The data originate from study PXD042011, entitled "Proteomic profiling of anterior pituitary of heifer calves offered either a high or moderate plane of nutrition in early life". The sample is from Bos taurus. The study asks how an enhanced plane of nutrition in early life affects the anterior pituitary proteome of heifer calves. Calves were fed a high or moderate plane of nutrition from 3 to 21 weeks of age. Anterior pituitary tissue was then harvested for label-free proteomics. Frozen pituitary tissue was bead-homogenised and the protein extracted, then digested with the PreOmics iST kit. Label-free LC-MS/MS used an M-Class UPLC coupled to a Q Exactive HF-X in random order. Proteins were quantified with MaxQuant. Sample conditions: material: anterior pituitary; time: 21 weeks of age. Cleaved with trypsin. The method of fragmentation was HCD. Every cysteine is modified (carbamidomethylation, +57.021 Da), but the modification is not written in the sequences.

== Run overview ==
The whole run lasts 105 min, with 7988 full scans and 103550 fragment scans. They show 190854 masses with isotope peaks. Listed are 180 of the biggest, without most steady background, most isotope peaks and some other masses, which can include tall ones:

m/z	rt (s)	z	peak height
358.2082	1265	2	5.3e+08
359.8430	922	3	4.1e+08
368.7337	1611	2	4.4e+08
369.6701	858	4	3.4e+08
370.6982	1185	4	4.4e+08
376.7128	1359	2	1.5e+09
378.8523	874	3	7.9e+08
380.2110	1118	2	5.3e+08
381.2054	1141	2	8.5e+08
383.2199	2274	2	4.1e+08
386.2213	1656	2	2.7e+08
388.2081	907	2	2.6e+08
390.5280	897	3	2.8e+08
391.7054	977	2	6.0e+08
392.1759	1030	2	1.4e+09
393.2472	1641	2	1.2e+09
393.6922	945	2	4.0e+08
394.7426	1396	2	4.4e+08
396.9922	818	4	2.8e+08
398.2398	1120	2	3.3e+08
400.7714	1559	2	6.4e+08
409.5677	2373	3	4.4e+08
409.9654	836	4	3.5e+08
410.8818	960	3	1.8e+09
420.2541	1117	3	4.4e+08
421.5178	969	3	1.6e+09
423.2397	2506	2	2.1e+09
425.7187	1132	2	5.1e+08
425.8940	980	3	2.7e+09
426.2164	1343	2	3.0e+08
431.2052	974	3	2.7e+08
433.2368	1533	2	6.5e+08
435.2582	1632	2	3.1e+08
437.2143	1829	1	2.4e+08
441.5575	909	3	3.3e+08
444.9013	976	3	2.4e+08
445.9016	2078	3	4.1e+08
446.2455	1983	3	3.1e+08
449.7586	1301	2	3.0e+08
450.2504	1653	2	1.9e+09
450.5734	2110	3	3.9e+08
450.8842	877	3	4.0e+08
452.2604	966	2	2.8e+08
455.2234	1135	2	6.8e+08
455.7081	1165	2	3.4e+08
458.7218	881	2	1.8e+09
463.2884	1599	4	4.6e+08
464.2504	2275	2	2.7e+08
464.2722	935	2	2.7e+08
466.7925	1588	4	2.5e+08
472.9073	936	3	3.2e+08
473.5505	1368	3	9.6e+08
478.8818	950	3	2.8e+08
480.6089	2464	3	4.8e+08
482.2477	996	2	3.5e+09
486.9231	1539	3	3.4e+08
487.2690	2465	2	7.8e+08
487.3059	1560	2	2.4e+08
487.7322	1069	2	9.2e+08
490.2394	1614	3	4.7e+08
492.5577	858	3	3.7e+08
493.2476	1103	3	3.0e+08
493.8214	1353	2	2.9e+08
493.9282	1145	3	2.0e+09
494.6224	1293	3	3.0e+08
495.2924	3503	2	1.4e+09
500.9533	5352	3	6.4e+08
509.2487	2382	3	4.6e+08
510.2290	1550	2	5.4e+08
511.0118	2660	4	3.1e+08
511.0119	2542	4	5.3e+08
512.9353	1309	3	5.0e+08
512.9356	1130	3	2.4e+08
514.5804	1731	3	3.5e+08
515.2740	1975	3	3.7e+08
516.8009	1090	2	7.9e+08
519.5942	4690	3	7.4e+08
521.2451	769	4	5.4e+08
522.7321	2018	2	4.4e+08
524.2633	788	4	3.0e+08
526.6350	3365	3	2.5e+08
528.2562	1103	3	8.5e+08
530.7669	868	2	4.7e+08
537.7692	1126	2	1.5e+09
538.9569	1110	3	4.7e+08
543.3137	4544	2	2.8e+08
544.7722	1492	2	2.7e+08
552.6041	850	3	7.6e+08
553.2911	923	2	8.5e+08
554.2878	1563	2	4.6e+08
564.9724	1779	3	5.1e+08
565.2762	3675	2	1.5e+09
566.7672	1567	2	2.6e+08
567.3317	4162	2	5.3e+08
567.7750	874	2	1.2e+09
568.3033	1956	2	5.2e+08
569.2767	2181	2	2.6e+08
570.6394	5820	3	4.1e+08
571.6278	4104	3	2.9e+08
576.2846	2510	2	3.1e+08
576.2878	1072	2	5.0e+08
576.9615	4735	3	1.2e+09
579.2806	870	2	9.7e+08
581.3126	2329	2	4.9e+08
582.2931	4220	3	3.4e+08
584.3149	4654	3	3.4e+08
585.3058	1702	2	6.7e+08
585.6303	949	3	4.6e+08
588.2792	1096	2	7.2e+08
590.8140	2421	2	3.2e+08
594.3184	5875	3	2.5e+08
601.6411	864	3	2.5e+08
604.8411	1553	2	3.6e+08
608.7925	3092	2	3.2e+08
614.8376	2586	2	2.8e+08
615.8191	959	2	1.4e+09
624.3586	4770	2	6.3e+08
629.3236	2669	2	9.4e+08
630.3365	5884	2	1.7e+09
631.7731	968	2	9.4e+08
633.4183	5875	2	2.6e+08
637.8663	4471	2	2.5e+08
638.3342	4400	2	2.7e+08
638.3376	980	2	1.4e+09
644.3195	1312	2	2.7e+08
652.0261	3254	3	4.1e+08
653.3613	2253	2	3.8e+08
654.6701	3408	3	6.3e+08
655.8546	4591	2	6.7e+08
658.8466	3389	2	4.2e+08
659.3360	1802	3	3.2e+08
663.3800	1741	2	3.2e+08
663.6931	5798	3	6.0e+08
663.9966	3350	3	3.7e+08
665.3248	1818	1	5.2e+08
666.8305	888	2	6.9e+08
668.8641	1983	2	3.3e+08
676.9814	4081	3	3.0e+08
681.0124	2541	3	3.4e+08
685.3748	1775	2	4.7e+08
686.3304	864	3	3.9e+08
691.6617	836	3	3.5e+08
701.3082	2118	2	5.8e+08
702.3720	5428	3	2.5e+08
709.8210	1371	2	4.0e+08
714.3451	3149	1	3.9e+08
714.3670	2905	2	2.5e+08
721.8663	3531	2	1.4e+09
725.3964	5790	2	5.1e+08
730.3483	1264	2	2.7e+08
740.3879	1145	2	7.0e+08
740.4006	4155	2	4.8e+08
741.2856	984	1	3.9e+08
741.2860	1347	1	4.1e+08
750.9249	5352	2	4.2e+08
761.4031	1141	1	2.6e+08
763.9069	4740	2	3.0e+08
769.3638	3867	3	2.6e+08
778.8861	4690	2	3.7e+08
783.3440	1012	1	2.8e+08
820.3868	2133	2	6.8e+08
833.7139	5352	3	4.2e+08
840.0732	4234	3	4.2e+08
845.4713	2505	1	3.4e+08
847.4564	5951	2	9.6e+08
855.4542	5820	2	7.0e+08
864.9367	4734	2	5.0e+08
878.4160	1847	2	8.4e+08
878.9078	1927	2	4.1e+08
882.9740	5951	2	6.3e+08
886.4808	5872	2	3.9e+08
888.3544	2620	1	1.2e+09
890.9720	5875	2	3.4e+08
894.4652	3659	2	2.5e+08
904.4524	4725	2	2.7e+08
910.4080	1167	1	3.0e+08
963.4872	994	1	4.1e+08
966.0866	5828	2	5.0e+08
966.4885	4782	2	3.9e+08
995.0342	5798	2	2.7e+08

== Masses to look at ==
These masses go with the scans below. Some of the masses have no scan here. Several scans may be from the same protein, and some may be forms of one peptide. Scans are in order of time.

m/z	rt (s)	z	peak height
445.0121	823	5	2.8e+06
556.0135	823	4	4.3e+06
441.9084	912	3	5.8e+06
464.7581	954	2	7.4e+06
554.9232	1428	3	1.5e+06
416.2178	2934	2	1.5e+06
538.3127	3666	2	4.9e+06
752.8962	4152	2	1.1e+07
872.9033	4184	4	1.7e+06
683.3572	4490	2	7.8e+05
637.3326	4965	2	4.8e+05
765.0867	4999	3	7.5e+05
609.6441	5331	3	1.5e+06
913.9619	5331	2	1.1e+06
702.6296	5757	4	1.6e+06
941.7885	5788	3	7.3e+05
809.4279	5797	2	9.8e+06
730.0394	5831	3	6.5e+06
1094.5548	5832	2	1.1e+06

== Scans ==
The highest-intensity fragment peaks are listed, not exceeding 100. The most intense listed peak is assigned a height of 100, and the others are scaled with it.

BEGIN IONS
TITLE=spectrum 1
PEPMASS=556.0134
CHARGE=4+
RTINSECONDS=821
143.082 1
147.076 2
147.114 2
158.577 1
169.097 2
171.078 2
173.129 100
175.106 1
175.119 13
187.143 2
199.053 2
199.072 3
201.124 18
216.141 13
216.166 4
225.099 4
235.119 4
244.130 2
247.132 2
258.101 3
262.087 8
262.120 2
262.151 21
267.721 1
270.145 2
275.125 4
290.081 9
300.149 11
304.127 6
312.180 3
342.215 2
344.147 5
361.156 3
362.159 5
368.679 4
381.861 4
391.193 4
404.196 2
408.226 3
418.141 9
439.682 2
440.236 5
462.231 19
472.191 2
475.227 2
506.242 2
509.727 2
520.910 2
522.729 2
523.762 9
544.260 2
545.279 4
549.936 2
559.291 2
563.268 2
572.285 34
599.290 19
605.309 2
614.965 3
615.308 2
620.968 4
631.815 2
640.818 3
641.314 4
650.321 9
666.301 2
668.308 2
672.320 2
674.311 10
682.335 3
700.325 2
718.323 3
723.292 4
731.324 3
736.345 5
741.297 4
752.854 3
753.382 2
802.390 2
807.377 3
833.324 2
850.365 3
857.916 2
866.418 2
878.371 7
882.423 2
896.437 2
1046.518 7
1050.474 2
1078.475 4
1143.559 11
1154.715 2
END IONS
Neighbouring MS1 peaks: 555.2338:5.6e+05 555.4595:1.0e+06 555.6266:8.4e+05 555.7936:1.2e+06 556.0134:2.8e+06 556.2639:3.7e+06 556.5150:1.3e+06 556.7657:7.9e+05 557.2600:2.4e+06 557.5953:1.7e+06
Peptide call: SLCEQVSHHPPAAAHHAESR
Match confidence: high
Peak annotations:
143.08 int. AA
169.10 int. PA
173.13 a2
175.12 y1
201.12 b2
225.10 int. SH
235.12 int. HP
247.13 int. HH-CO
262.09 int. CE-CO
262.15 y2
275.13 int. HH
290.08 int. CE
300.15 y5^2+
344.15 int. SHH-H2O
361.16 b3
362.16 int. SHH
368.68 y6^2+
381.86 y11^3+
391.19 y3
404.20 y7^2+
408.23 int. PPAAA
418.14 int. CEQ
462.23 y4
472.19 b4-H2O
475.23 y9^2+
523.76 y10^2+
572.29 y11^2+
599.29 y5
620.97 y17^3+
631.82 y12-H2O^2+
640.82 y12^2+
641.31 y12^2+ isotope
672.32 b12^2+
674.31 y18^3+
736.35 y6
752.85 y14^2+
802.39 y15^2+
807.38 y7
857.92 y16-NH3^2+
866.42 y16^2+
1046.52 y10
1050.47 a9
1078.48 b9
1143.56 y11

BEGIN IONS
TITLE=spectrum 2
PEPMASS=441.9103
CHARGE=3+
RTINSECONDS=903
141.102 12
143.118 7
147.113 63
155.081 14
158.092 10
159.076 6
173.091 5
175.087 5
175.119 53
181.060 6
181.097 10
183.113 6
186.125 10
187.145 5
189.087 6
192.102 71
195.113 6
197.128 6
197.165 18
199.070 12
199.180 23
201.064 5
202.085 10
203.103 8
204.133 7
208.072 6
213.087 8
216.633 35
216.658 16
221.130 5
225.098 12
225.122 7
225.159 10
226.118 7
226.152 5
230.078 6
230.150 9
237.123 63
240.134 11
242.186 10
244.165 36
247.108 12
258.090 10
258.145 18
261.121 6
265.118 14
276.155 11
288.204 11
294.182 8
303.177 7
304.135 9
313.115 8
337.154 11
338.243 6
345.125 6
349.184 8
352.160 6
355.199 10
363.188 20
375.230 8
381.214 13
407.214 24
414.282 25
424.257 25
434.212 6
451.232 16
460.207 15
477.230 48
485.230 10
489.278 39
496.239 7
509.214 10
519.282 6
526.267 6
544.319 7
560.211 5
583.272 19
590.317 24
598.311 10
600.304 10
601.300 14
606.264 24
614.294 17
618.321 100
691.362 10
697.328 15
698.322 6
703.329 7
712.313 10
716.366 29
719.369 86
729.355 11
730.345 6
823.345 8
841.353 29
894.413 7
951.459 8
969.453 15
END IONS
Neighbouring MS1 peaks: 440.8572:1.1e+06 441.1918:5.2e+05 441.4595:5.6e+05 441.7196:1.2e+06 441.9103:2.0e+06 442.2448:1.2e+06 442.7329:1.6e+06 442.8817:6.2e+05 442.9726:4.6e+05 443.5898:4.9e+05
Peptide call: KIIKEESDSFK
Match confidence: fairly high
Peak annotations:
147.11 y1
225.16 b2-NH3
242.19 b2
294.18 y2
338.24 b3-NH3
381.21 y3
485.23 y8^2+
496.24 y4
583.27 y5
598.31 y10^2+
712.31 y6
823.35 y7-H2O
841.35 y7
969.45 y8
Probable co-eluting peptide: ENKPYTLNSEK (3+), giving y2 276.16, y3 363.19, y4 477.23, y5 590.32, y6 691.36

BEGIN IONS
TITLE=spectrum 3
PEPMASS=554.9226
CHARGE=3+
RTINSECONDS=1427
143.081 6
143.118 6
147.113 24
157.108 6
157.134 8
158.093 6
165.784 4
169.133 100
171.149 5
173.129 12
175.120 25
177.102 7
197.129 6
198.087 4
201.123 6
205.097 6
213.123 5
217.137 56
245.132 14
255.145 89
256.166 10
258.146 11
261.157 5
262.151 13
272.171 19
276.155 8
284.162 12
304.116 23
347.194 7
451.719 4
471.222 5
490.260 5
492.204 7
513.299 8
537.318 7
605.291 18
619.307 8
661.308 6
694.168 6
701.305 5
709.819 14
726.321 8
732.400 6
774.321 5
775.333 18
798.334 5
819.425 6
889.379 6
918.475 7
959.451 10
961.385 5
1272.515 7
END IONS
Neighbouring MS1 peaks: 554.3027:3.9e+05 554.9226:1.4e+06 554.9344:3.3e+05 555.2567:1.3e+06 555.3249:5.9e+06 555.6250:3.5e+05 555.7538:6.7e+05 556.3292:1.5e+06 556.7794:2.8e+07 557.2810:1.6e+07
Peptide call: LMENGRWDEANAEK
Match confidence: fairly high
Peak annotations:
147.11 y1
217.14 a2
245.13 b2
258.15 y2-H2O
276.16 y2
347.19 y3
661.31 y6
701.31 y12-NH3^2+
709.82 y12^2+
775.33 y13^2+

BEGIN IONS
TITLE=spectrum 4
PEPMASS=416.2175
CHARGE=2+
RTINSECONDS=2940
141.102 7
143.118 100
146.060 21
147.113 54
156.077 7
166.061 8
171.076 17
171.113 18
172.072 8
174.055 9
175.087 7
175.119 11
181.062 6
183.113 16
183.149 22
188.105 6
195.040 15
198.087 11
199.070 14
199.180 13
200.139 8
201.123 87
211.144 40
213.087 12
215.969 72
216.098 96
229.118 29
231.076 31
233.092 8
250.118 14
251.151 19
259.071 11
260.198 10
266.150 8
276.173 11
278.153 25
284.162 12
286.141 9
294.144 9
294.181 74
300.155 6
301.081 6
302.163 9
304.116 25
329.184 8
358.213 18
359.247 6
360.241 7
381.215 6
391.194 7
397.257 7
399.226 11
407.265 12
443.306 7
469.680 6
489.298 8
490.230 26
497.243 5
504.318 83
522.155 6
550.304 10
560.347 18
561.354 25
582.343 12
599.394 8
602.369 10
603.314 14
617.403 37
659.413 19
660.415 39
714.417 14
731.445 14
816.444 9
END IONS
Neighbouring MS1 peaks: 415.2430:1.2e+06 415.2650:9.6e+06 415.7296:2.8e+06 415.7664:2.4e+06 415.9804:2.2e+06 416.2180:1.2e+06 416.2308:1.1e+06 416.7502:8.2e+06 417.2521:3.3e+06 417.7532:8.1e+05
Peptide call: DLLPDMK
Match confidence: very low
Peak annotations:
147.11 y1
201.12 a2
229.12 b2
278.15 y2
302.16 y5^2+
490.23 y4
603.31 y5
Probable co-eluting peptide: TNLPIFK (2+), giving b2 216.10, y2 294.18, y3 407.27, y4 504.32, y5 617.40, y6 731.45

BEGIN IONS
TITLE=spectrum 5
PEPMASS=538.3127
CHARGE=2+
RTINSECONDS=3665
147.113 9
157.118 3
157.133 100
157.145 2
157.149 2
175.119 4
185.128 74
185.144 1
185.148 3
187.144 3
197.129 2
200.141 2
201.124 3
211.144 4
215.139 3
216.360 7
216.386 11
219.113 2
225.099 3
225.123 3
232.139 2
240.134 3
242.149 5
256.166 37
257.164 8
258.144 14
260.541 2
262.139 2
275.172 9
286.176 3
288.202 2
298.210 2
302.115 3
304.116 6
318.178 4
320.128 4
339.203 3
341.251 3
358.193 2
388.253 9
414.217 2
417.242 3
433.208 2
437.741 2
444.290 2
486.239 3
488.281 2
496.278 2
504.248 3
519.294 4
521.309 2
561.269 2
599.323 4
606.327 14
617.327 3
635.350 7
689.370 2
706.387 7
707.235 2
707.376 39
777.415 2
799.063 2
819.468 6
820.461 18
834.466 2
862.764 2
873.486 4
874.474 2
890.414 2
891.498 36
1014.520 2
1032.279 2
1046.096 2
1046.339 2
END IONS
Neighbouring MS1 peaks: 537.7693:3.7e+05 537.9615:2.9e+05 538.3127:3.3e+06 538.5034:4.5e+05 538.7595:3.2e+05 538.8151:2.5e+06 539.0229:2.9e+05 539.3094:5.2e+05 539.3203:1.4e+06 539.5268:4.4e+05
Peptide call: ALALTSMLQK
Match confidence: high
Peak annotations:
147.11 y1
157.13 a2
185.13 b2
187.14 int. LT-CO
197.13 int. LT-H2O
215.14 int. LT
242.15 int. LQ
256.17 b3
258.14 y2-NH3
275.17 y2
286.18 int. ALT
298.21 int. LAL
302.12 int. TSM-H2O
320.13 int. TSM
388.25 y3
437.74 y8-NH3^2+
519.29 y4
606.33 y5
689.37 y6-H2O
707.38 y6
820.46 y7
873.49 y8-H2O
874.47 y8-NH3
891.50 y8

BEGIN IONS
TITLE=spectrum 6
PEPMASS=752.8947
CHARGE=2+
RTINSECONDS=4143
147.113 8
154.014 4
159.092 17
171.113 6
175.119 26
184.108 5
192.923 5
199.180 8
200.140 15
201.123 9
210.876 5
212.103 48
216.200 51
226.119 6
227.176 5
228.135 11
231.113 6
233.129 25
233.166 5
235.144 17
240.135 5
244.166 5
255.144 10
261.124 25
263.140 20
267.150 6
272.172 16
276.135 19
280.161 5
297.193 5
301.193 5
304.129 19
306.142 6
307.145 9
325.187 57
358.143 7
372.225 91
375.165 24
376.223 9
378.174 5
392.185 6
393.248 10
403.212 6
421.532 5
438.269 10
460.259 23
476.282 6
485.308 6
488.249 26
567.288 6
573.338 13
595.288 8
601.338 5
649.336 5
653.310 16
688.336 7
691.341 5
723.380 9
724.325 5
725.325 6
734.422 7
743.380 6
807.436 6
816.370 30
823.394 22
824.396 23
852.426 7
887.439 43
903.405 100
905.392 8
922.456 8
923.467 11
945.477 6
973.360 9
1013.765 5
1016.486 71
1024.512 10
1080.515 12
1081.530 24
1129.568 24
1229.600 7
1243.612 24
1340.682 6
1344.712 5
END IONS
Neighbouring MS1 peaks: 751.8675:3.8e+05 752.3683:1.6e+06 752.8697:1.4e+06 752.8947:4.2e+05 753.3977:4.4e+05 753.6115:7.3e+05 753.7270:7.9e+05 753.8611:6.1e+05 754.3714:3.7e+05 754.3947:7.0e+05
Peptide call: VYLLEPDCNIIR
Match confidence: fairly high
Peak annotations:
175.12 y1
235.14 a2
263.14 b2
376.22 b3
887.44 y7
1016.49 y8
1129.57 y9
Probable co-eluting peptide: YPNLISYSYMPR (2+), giving b2 261.12, y2 272.17, b3 375.17, y3 403.21, b4 488.25, b5 601.34, y5 653.31, y6 816.37, y7 903.41, y10 1243.61

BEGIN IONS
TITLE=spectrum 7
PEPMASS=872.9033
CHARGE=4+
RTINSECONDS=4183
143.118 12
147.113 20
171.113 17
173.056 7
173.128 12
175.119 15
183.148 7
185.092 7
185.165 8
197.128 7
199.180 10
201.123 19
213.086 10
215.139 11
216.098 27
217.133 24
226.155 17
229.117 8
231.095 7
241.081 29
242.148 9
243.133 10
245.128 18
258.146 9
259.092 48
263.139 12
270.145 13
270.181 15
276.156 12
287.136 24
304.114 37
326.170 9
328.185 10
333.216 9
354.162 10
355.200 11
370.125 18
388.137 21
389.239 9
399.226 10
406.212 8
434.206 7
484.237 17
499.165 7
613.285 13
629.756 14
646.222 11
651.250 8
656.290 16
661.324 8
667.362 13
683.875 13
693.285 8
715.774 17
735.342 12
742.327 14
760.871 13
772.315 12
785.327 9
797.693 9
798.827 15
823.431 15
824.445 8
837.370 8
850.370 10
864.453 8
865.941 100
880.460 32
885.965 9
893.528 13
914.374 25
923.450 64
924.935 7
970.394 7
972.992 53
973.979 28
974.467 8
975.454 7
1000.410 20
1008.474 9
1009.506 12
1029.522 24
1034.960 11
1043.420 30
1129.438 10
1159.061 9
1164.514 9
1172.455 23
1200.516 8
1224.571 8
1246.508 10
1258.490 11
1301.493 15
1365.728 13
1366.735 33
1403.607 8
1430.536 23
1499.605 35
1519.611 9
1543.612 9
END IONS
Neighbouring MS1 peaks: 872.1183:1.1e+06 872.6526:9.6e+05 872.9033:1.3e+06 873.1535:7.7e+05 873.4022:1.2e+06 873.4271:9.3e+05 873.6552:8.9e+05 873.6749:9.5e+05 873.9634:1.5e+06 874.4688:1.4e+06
Peptide call: unidentified

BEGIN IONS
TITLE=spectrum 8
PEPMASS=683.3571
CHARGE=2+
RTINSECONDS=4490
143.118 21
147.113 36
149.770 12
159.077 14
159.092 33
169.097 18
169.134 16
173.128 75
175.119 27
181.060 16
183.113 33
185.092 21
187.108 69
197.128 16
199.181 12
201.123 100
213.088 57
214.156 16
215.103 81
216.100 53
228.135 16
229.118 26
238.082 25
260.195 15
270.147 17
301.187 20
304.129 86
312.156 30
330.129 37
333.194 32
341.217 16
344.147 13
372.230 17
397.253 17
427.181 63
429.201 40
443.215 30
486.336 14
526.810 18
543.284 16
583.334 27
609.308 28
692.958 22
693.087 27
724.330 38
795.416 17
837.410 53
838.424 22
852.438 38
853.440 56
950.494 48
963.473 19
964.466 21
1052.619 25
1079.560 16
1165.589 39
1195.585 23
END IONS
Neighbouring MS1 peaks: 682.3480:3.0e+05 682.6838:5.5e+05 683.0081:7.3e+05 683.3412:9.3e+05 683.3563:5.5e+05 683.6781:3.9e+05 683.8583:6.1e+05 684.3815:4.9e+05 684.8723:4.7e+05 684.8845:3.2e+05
Peptide call: VTSQLIDFEWK
Match confidence: high
Peak annotations:
147.11 y1
159.09 imm. W
173.13 a2
183.11 b2-H2O
201.12 b2
270.15 b3-H2O
333.19 y2
609.31 y4
724.33 y5
837.41 y6
950.49 y7
1165.59 y9

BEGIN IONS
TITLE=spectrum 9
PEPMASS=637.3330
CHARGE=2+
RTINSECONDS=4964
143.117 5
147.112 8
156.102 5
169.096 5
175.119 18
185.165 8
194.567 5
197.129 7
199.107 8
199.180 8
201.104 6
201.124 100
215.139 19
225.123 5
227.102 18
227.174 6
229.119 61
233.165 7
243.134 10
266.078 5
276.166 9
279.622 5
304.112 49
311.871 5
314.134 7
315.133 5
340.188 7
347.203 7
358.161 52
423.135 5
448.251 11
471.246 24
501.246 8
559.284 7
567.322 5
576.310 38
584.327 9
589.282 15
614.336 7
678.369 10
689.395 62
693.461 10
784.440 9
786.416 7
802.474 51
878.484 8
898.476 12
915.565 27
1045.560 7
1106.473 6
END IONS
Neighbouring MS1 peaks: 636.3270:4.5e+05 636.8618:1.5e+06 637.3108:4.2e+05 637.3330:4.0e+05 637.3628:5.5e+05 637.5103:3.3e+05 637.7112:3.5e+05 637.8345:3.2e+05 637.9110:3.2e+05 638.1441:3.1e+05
Peptide call: DLFNGIIYYR
Match confidence: high
Peak annotations:
175.12 y1
201.12 a2
229.12 b2
501.25 y3
614.34 y4
784.44 y6
898.48 y7
1045.56 y8
Probable co-eluting peptide: DLELLIQTATR (2+), giving y2 276.17, y3 347.20, b3 358.16, y4 448.25, b4 471.25, y5 576.31, b5 584.33, y6 689.40, y8 915.57

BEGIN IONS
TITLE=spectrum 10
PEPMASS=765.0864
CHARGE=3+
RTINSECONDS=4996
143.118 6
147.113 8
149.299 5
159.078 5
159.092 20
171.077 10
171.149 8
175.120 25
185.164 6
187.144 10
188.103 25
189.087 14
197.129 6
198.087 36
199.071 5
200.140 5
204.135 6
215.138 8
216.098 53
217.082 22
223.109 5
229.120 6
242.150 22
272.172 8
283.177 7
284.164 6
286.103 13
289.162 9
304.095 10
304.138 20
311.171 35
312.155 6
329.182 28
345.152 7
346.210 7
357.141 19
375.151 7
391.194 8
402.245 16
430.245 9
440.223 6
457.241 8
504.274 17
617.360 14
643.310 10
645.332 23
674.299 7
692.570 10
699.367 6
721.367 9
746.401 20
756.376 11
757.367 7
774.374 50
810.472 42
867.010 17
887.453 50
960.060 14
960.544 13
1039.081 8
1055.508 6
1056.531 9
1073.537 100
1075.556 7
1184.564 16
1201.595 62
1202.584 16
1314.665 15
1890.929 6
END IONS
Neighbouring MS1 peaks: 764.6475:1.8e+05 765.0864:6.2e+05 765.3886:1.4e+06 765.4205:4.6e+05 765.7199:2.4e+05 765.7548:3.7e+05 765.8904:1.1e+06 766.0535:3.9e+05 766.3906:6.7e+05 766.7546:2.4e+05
Peptide call: SESAWLPVYIRPGIPNQIPR
Match confidence: fairly high
Peak annotations:
159.09 imm. W
175.12 y1
189.09 a2
199.07 b2-H2O
217.08 b2
272.17 y2
286.10 b3-H2O
357.14 b4-H2O
375.15 b4
810.47 y14^2+
867.01 y15^2+
960.06 y16^2+
1039.08 y18^2+

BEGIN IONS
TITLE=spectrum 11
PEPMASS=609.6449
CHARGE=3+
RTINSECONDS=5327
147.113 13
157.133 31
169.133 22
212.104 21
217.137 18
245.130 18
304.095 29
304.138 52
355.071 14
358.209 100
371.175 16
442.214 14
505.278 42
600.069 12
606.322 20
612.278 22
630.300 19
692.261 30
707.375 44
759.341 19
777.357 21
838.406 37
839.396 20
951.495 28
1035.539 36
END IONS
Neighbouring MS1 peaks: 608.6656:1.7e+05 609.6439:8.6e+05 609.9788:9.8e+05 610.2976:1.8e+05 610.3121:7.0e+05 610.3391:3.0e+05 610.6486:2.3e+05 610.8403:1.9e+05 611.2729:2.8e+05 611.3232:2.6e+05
Peptide call: PAMAATSFVLMTTFPNK
Match confidence: high
Peak annotations:
147.11 y1
212.10 int. PN
217.14 int. LM-CO
245.13 int. LM
358.21 y3
371.18 b4
442.21 b5
505.28 y4
606.32 y5
612.28 b7-H2O
630.30 b7
707.38 y6
759.34 b8-H2O
777.36 b8
838.41 y7
951.50 y8

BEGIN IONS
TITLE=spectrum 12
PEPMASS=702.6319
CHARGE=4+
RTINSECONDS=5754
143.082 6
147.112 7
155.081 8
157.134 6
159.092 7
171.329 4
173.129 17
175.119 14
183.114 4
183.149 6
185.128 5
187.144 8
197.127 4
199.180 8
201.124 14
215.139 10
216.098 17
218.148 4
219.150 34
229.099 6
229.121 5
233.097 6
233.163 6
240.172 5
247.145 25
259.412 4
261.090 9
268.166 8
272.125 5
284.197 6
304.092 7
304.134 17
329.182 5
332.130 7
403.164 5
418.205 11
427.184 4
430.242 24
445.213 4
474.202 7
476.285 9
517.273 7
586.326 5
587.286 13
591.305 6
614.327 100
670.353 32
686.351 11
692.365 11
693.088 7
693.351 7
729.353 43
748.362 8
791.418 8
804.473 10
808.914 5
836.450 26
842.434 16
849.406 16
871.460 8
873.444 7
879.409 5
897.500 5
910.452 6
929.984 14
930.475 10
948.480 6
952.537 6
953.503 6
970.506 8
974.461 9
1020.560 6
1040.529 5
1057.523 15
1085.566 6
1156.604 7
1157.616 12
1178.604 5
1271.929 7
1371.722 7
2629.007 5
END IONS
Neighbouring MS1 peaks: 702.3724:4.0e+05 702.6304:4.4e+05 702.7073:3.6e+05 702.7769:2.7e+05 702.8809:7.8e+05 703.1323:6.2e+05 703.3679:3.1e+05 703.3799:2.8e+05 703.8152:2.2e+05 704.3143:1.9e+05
Peptide call: AAMEALVVEVTKQPGIISQLDPVNER
Match confidence: high
Peak annotations:
143.08 b2
175.12 y1
268.17 int. PGI
284.20 int. ALV
329.18 int. ISQ
332.13 int. AME
403.16 b4
418.21 y3
445.21 int. MEAL
474.20 b5
517.27 y4
587.29 b6
614.33 y5
686.35 b7
729.35 y6
842.43 y7
1057.52 y9

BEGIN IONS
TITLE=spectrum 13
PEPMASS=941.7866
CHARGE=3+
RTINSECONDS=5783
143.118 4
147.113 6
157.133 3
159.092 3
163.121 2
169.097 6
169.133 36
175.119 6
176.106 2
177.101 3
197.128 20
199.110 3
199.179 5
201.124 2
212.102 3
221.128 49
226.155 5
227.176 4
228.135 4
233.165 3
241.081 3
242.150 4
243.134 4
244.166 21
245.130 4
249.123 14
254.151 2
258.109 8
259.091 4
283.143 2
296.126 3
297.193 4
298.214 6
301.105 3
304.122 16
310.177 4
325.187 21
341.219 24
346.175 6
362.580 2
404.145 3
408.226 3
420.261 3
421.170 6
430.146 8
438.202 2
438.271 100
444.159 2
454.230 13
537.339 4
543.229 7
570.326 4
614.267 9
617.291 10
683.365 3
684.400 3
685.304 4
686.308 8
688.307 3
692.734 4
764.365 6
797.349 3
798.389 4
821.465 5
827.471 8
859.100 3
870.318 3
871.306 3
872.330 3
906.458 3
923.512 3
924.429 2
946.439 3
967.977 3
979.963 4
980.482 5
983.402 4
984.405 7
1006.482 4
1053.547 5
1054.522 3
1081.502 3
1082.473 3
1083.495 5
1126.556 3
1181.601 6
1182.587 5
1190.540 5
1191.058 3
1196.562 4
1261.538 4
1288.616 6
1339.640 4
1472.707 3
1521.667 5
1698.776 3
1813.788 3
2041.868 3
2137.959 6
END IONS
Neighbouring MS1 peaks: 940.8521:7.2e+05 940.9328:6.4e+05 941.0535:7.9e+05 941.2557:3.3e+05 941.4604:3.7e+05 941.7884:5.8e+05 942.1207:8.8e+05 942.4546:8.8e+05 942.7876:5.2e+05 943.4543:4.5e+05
Peptide call: TFPVQEYFLEDCIQMTHFVPPPK
Match confidence: high
Peak annotations:
147.11 y1
221.13 a2
226.16 y2-H2O
244.17 y2
249.12 b2
325.19 int. PVQ
341.22 y3
346.18 b3
420.26 y4-H2O
421.17 int. QEY
438.27 y4
454.23 int. PVQE
537.34 y5
617.29 int. PVQEY
684.40 y6
764.37 int. PVQEYF
821.47 y7
906.46 y15^2+
979.96 y16^2+
1053.55 y9
1181.60 y10
1698.78 y14

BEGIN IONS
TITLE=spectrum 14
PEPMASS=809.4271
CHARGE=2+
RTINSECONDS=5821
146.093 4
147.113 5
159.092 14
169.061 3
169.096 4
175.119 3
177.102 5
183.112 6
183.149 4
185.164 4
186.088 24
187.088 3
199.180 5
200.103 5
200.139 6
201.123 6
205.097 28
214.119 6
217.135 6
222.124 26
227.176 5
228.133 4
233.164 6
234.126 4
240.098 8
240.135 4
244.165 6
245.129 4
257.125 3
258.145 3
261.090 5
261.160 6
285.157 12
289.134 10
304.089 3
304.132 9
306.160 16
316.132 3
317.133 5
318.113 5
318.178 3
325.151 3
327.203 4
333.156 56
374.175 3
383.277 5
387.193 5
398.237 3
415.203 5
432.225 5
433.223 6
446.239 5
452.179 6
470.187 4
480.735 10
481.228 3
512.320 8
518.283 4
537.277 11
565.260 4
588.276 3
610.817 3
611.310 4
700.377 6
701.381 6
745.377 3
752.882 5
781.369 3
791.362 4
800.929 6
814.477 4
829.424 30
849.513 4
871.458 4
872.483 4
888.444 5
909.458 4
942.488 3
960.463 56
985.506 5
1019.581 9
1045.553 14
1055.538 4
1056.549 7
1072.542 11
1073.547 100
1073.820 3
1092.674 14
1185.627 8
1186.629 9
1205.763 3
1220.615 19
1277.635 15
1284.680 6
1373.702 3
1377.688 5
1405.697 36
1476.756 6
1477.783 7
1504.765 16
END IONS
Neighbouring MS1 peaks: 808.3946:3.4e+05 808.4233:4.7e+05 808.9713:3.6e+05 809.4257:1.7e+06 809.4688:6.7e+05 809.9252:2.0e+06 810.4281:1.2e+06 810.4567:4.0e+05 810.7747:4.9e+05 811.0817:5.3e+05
Peptide call: WFVLSNGLLSYYR
Match confidence: fairly high
Peak annotations:
159.09 imm. W
175.12 y1
306.16 a2
433.22 b3
588.28 y4
871.46 y7
985.51 y8
1072.54 y9
1185.63 y10
1186.63 y10 isotope
1284.68 y11

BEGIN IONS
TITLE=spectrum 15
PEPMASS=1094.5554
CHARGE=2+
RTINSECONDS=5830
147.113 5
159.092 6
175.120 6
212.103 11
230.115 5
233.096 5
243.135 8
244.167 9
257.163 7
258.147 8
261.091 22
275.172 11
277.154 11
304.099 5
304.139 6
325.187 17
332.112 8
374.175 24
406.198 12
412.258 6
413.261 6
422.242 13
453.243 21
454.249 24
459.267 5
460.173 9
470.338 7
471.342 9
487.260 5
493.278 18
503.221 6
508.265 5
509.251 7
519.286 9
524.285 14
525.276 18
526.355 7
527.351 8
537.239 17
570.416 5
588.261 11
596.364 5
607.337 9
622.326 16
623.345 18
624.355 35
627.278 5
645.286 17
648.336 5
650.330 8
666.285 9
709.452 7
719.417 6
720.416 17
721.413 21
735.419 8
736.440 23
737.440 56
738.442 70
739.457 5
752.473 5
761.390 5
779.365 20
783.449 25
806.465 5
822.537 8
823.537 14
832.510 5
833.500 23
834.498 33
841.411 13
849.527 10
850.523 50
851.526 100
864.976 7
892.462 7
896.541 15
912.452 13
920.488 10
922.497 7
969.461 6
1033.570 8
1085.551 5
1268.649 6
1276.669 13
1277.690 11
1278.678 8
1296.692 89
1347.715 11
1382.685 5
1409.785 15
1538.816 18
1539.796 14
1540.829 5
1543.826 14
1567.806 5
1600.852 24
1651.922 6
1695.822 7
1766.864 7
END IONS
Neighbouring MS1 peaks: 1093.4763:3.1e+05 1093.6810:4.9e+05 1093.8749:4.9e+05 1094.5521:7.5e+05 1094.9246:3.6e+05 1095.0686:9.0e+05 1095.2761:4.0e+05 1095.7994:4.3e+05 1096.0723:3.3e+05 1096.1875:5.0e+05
Peptide call: GATDDKGPVAGWINALEAFQK
Match confidence: high
Peak annotations:
147.11 y1
159.09 imm. W
212.10 b3-H2O
230.12 b3
257.16 y2-H2O
258.15 y2-NH3
275.17 y2
325.19 int. GPVA
332.11 int. TDD
412.26 int. INAL
422.24 y3
460.17 b5
493.28 y4
588.26 b6
622.33 y5
624.36 int. PVAGWI
627.28 b7-H2O
645.29 b7
841.41 b9
864.98 y16^2+
912.45 b10
920.49 y8
922.50 y17^2+
969.46 b11
1033.57 y9
1085.55 p-H2O^2+
1268.65 b13
1276.67 y11
1347.72 y12
1382.69 b14
1543.83 y14
1600.85 y15
1695.82 b17
1766.86 b18

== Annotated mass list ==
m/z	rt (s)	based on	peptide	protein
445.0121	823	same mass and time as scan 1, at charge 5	SLCEQVSHHPPAAAHHAESR	OSBP
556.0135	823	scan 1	SLCEQVSHHPPAAAHHAESR	OSBP
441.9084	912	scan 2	KIIKEESDSFK	RSF1
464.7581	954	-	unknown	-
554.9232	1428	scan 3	LMENGRWDEANAEK	OSBP
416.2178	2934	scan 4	DLLPDMK (only a guess)	RNASET2, if the peptide is right
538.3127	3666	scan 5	ALALTSMLQK	RNASET2
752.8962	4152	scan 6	VYLLEPDCNIIR	FREM1
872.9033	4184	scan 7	unknown	-
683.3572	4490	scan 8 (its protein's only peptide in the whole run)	VTSQLIDFEWK	COMMD6 (rests on one peptide)
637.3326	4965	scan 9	DLFNGIIYYR	FREM1
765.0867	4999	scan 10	SESAWLPVYIRPGIPNQIPR	FREM1
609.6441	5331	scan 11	PAMAATSFVLMTTFPNK	NSFL1C
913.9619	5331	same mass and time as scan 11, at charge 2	PAMAATSFVLMTTFPNK	NSFL1C
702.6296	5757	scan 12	AAMEALVVEVTKQPGIISQLDPVNER	DHX9
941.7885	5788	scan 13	TFPVQEYFLEDCIQMTHFVPPPK	DHX9
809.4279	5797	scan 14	WFVLSNGLLSYYR	OSBP
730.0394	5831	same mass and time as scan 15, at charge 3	GATDDKGPVAGWINALEAFQK	CNDP2
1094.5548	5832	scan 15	GATDDKGPVAGWINALEAFQK	CNDP2

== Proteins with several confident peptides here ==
- Scans 1, 3 and 14: 3 peptides of Oxysterol-binding protein (OSBP, E1BPW1). These scans cover residues 111-123, 516-535 and 724-737 of its 808 residues.
- Scans 6, 9 and 10: 3 peptides of FRAS1-related extracellular matrix protein 1 (FREM1, E1BN52). These scans cover residues 126-137, 278-297 and 591-600 of its 2180 residues.
- Scans 12 and 13: 2 peptides of ATP-dependent RNA helicase A (DHX9, Q28141). These scans cover residues 564-586 and 1102-1127 of its 1287 residues.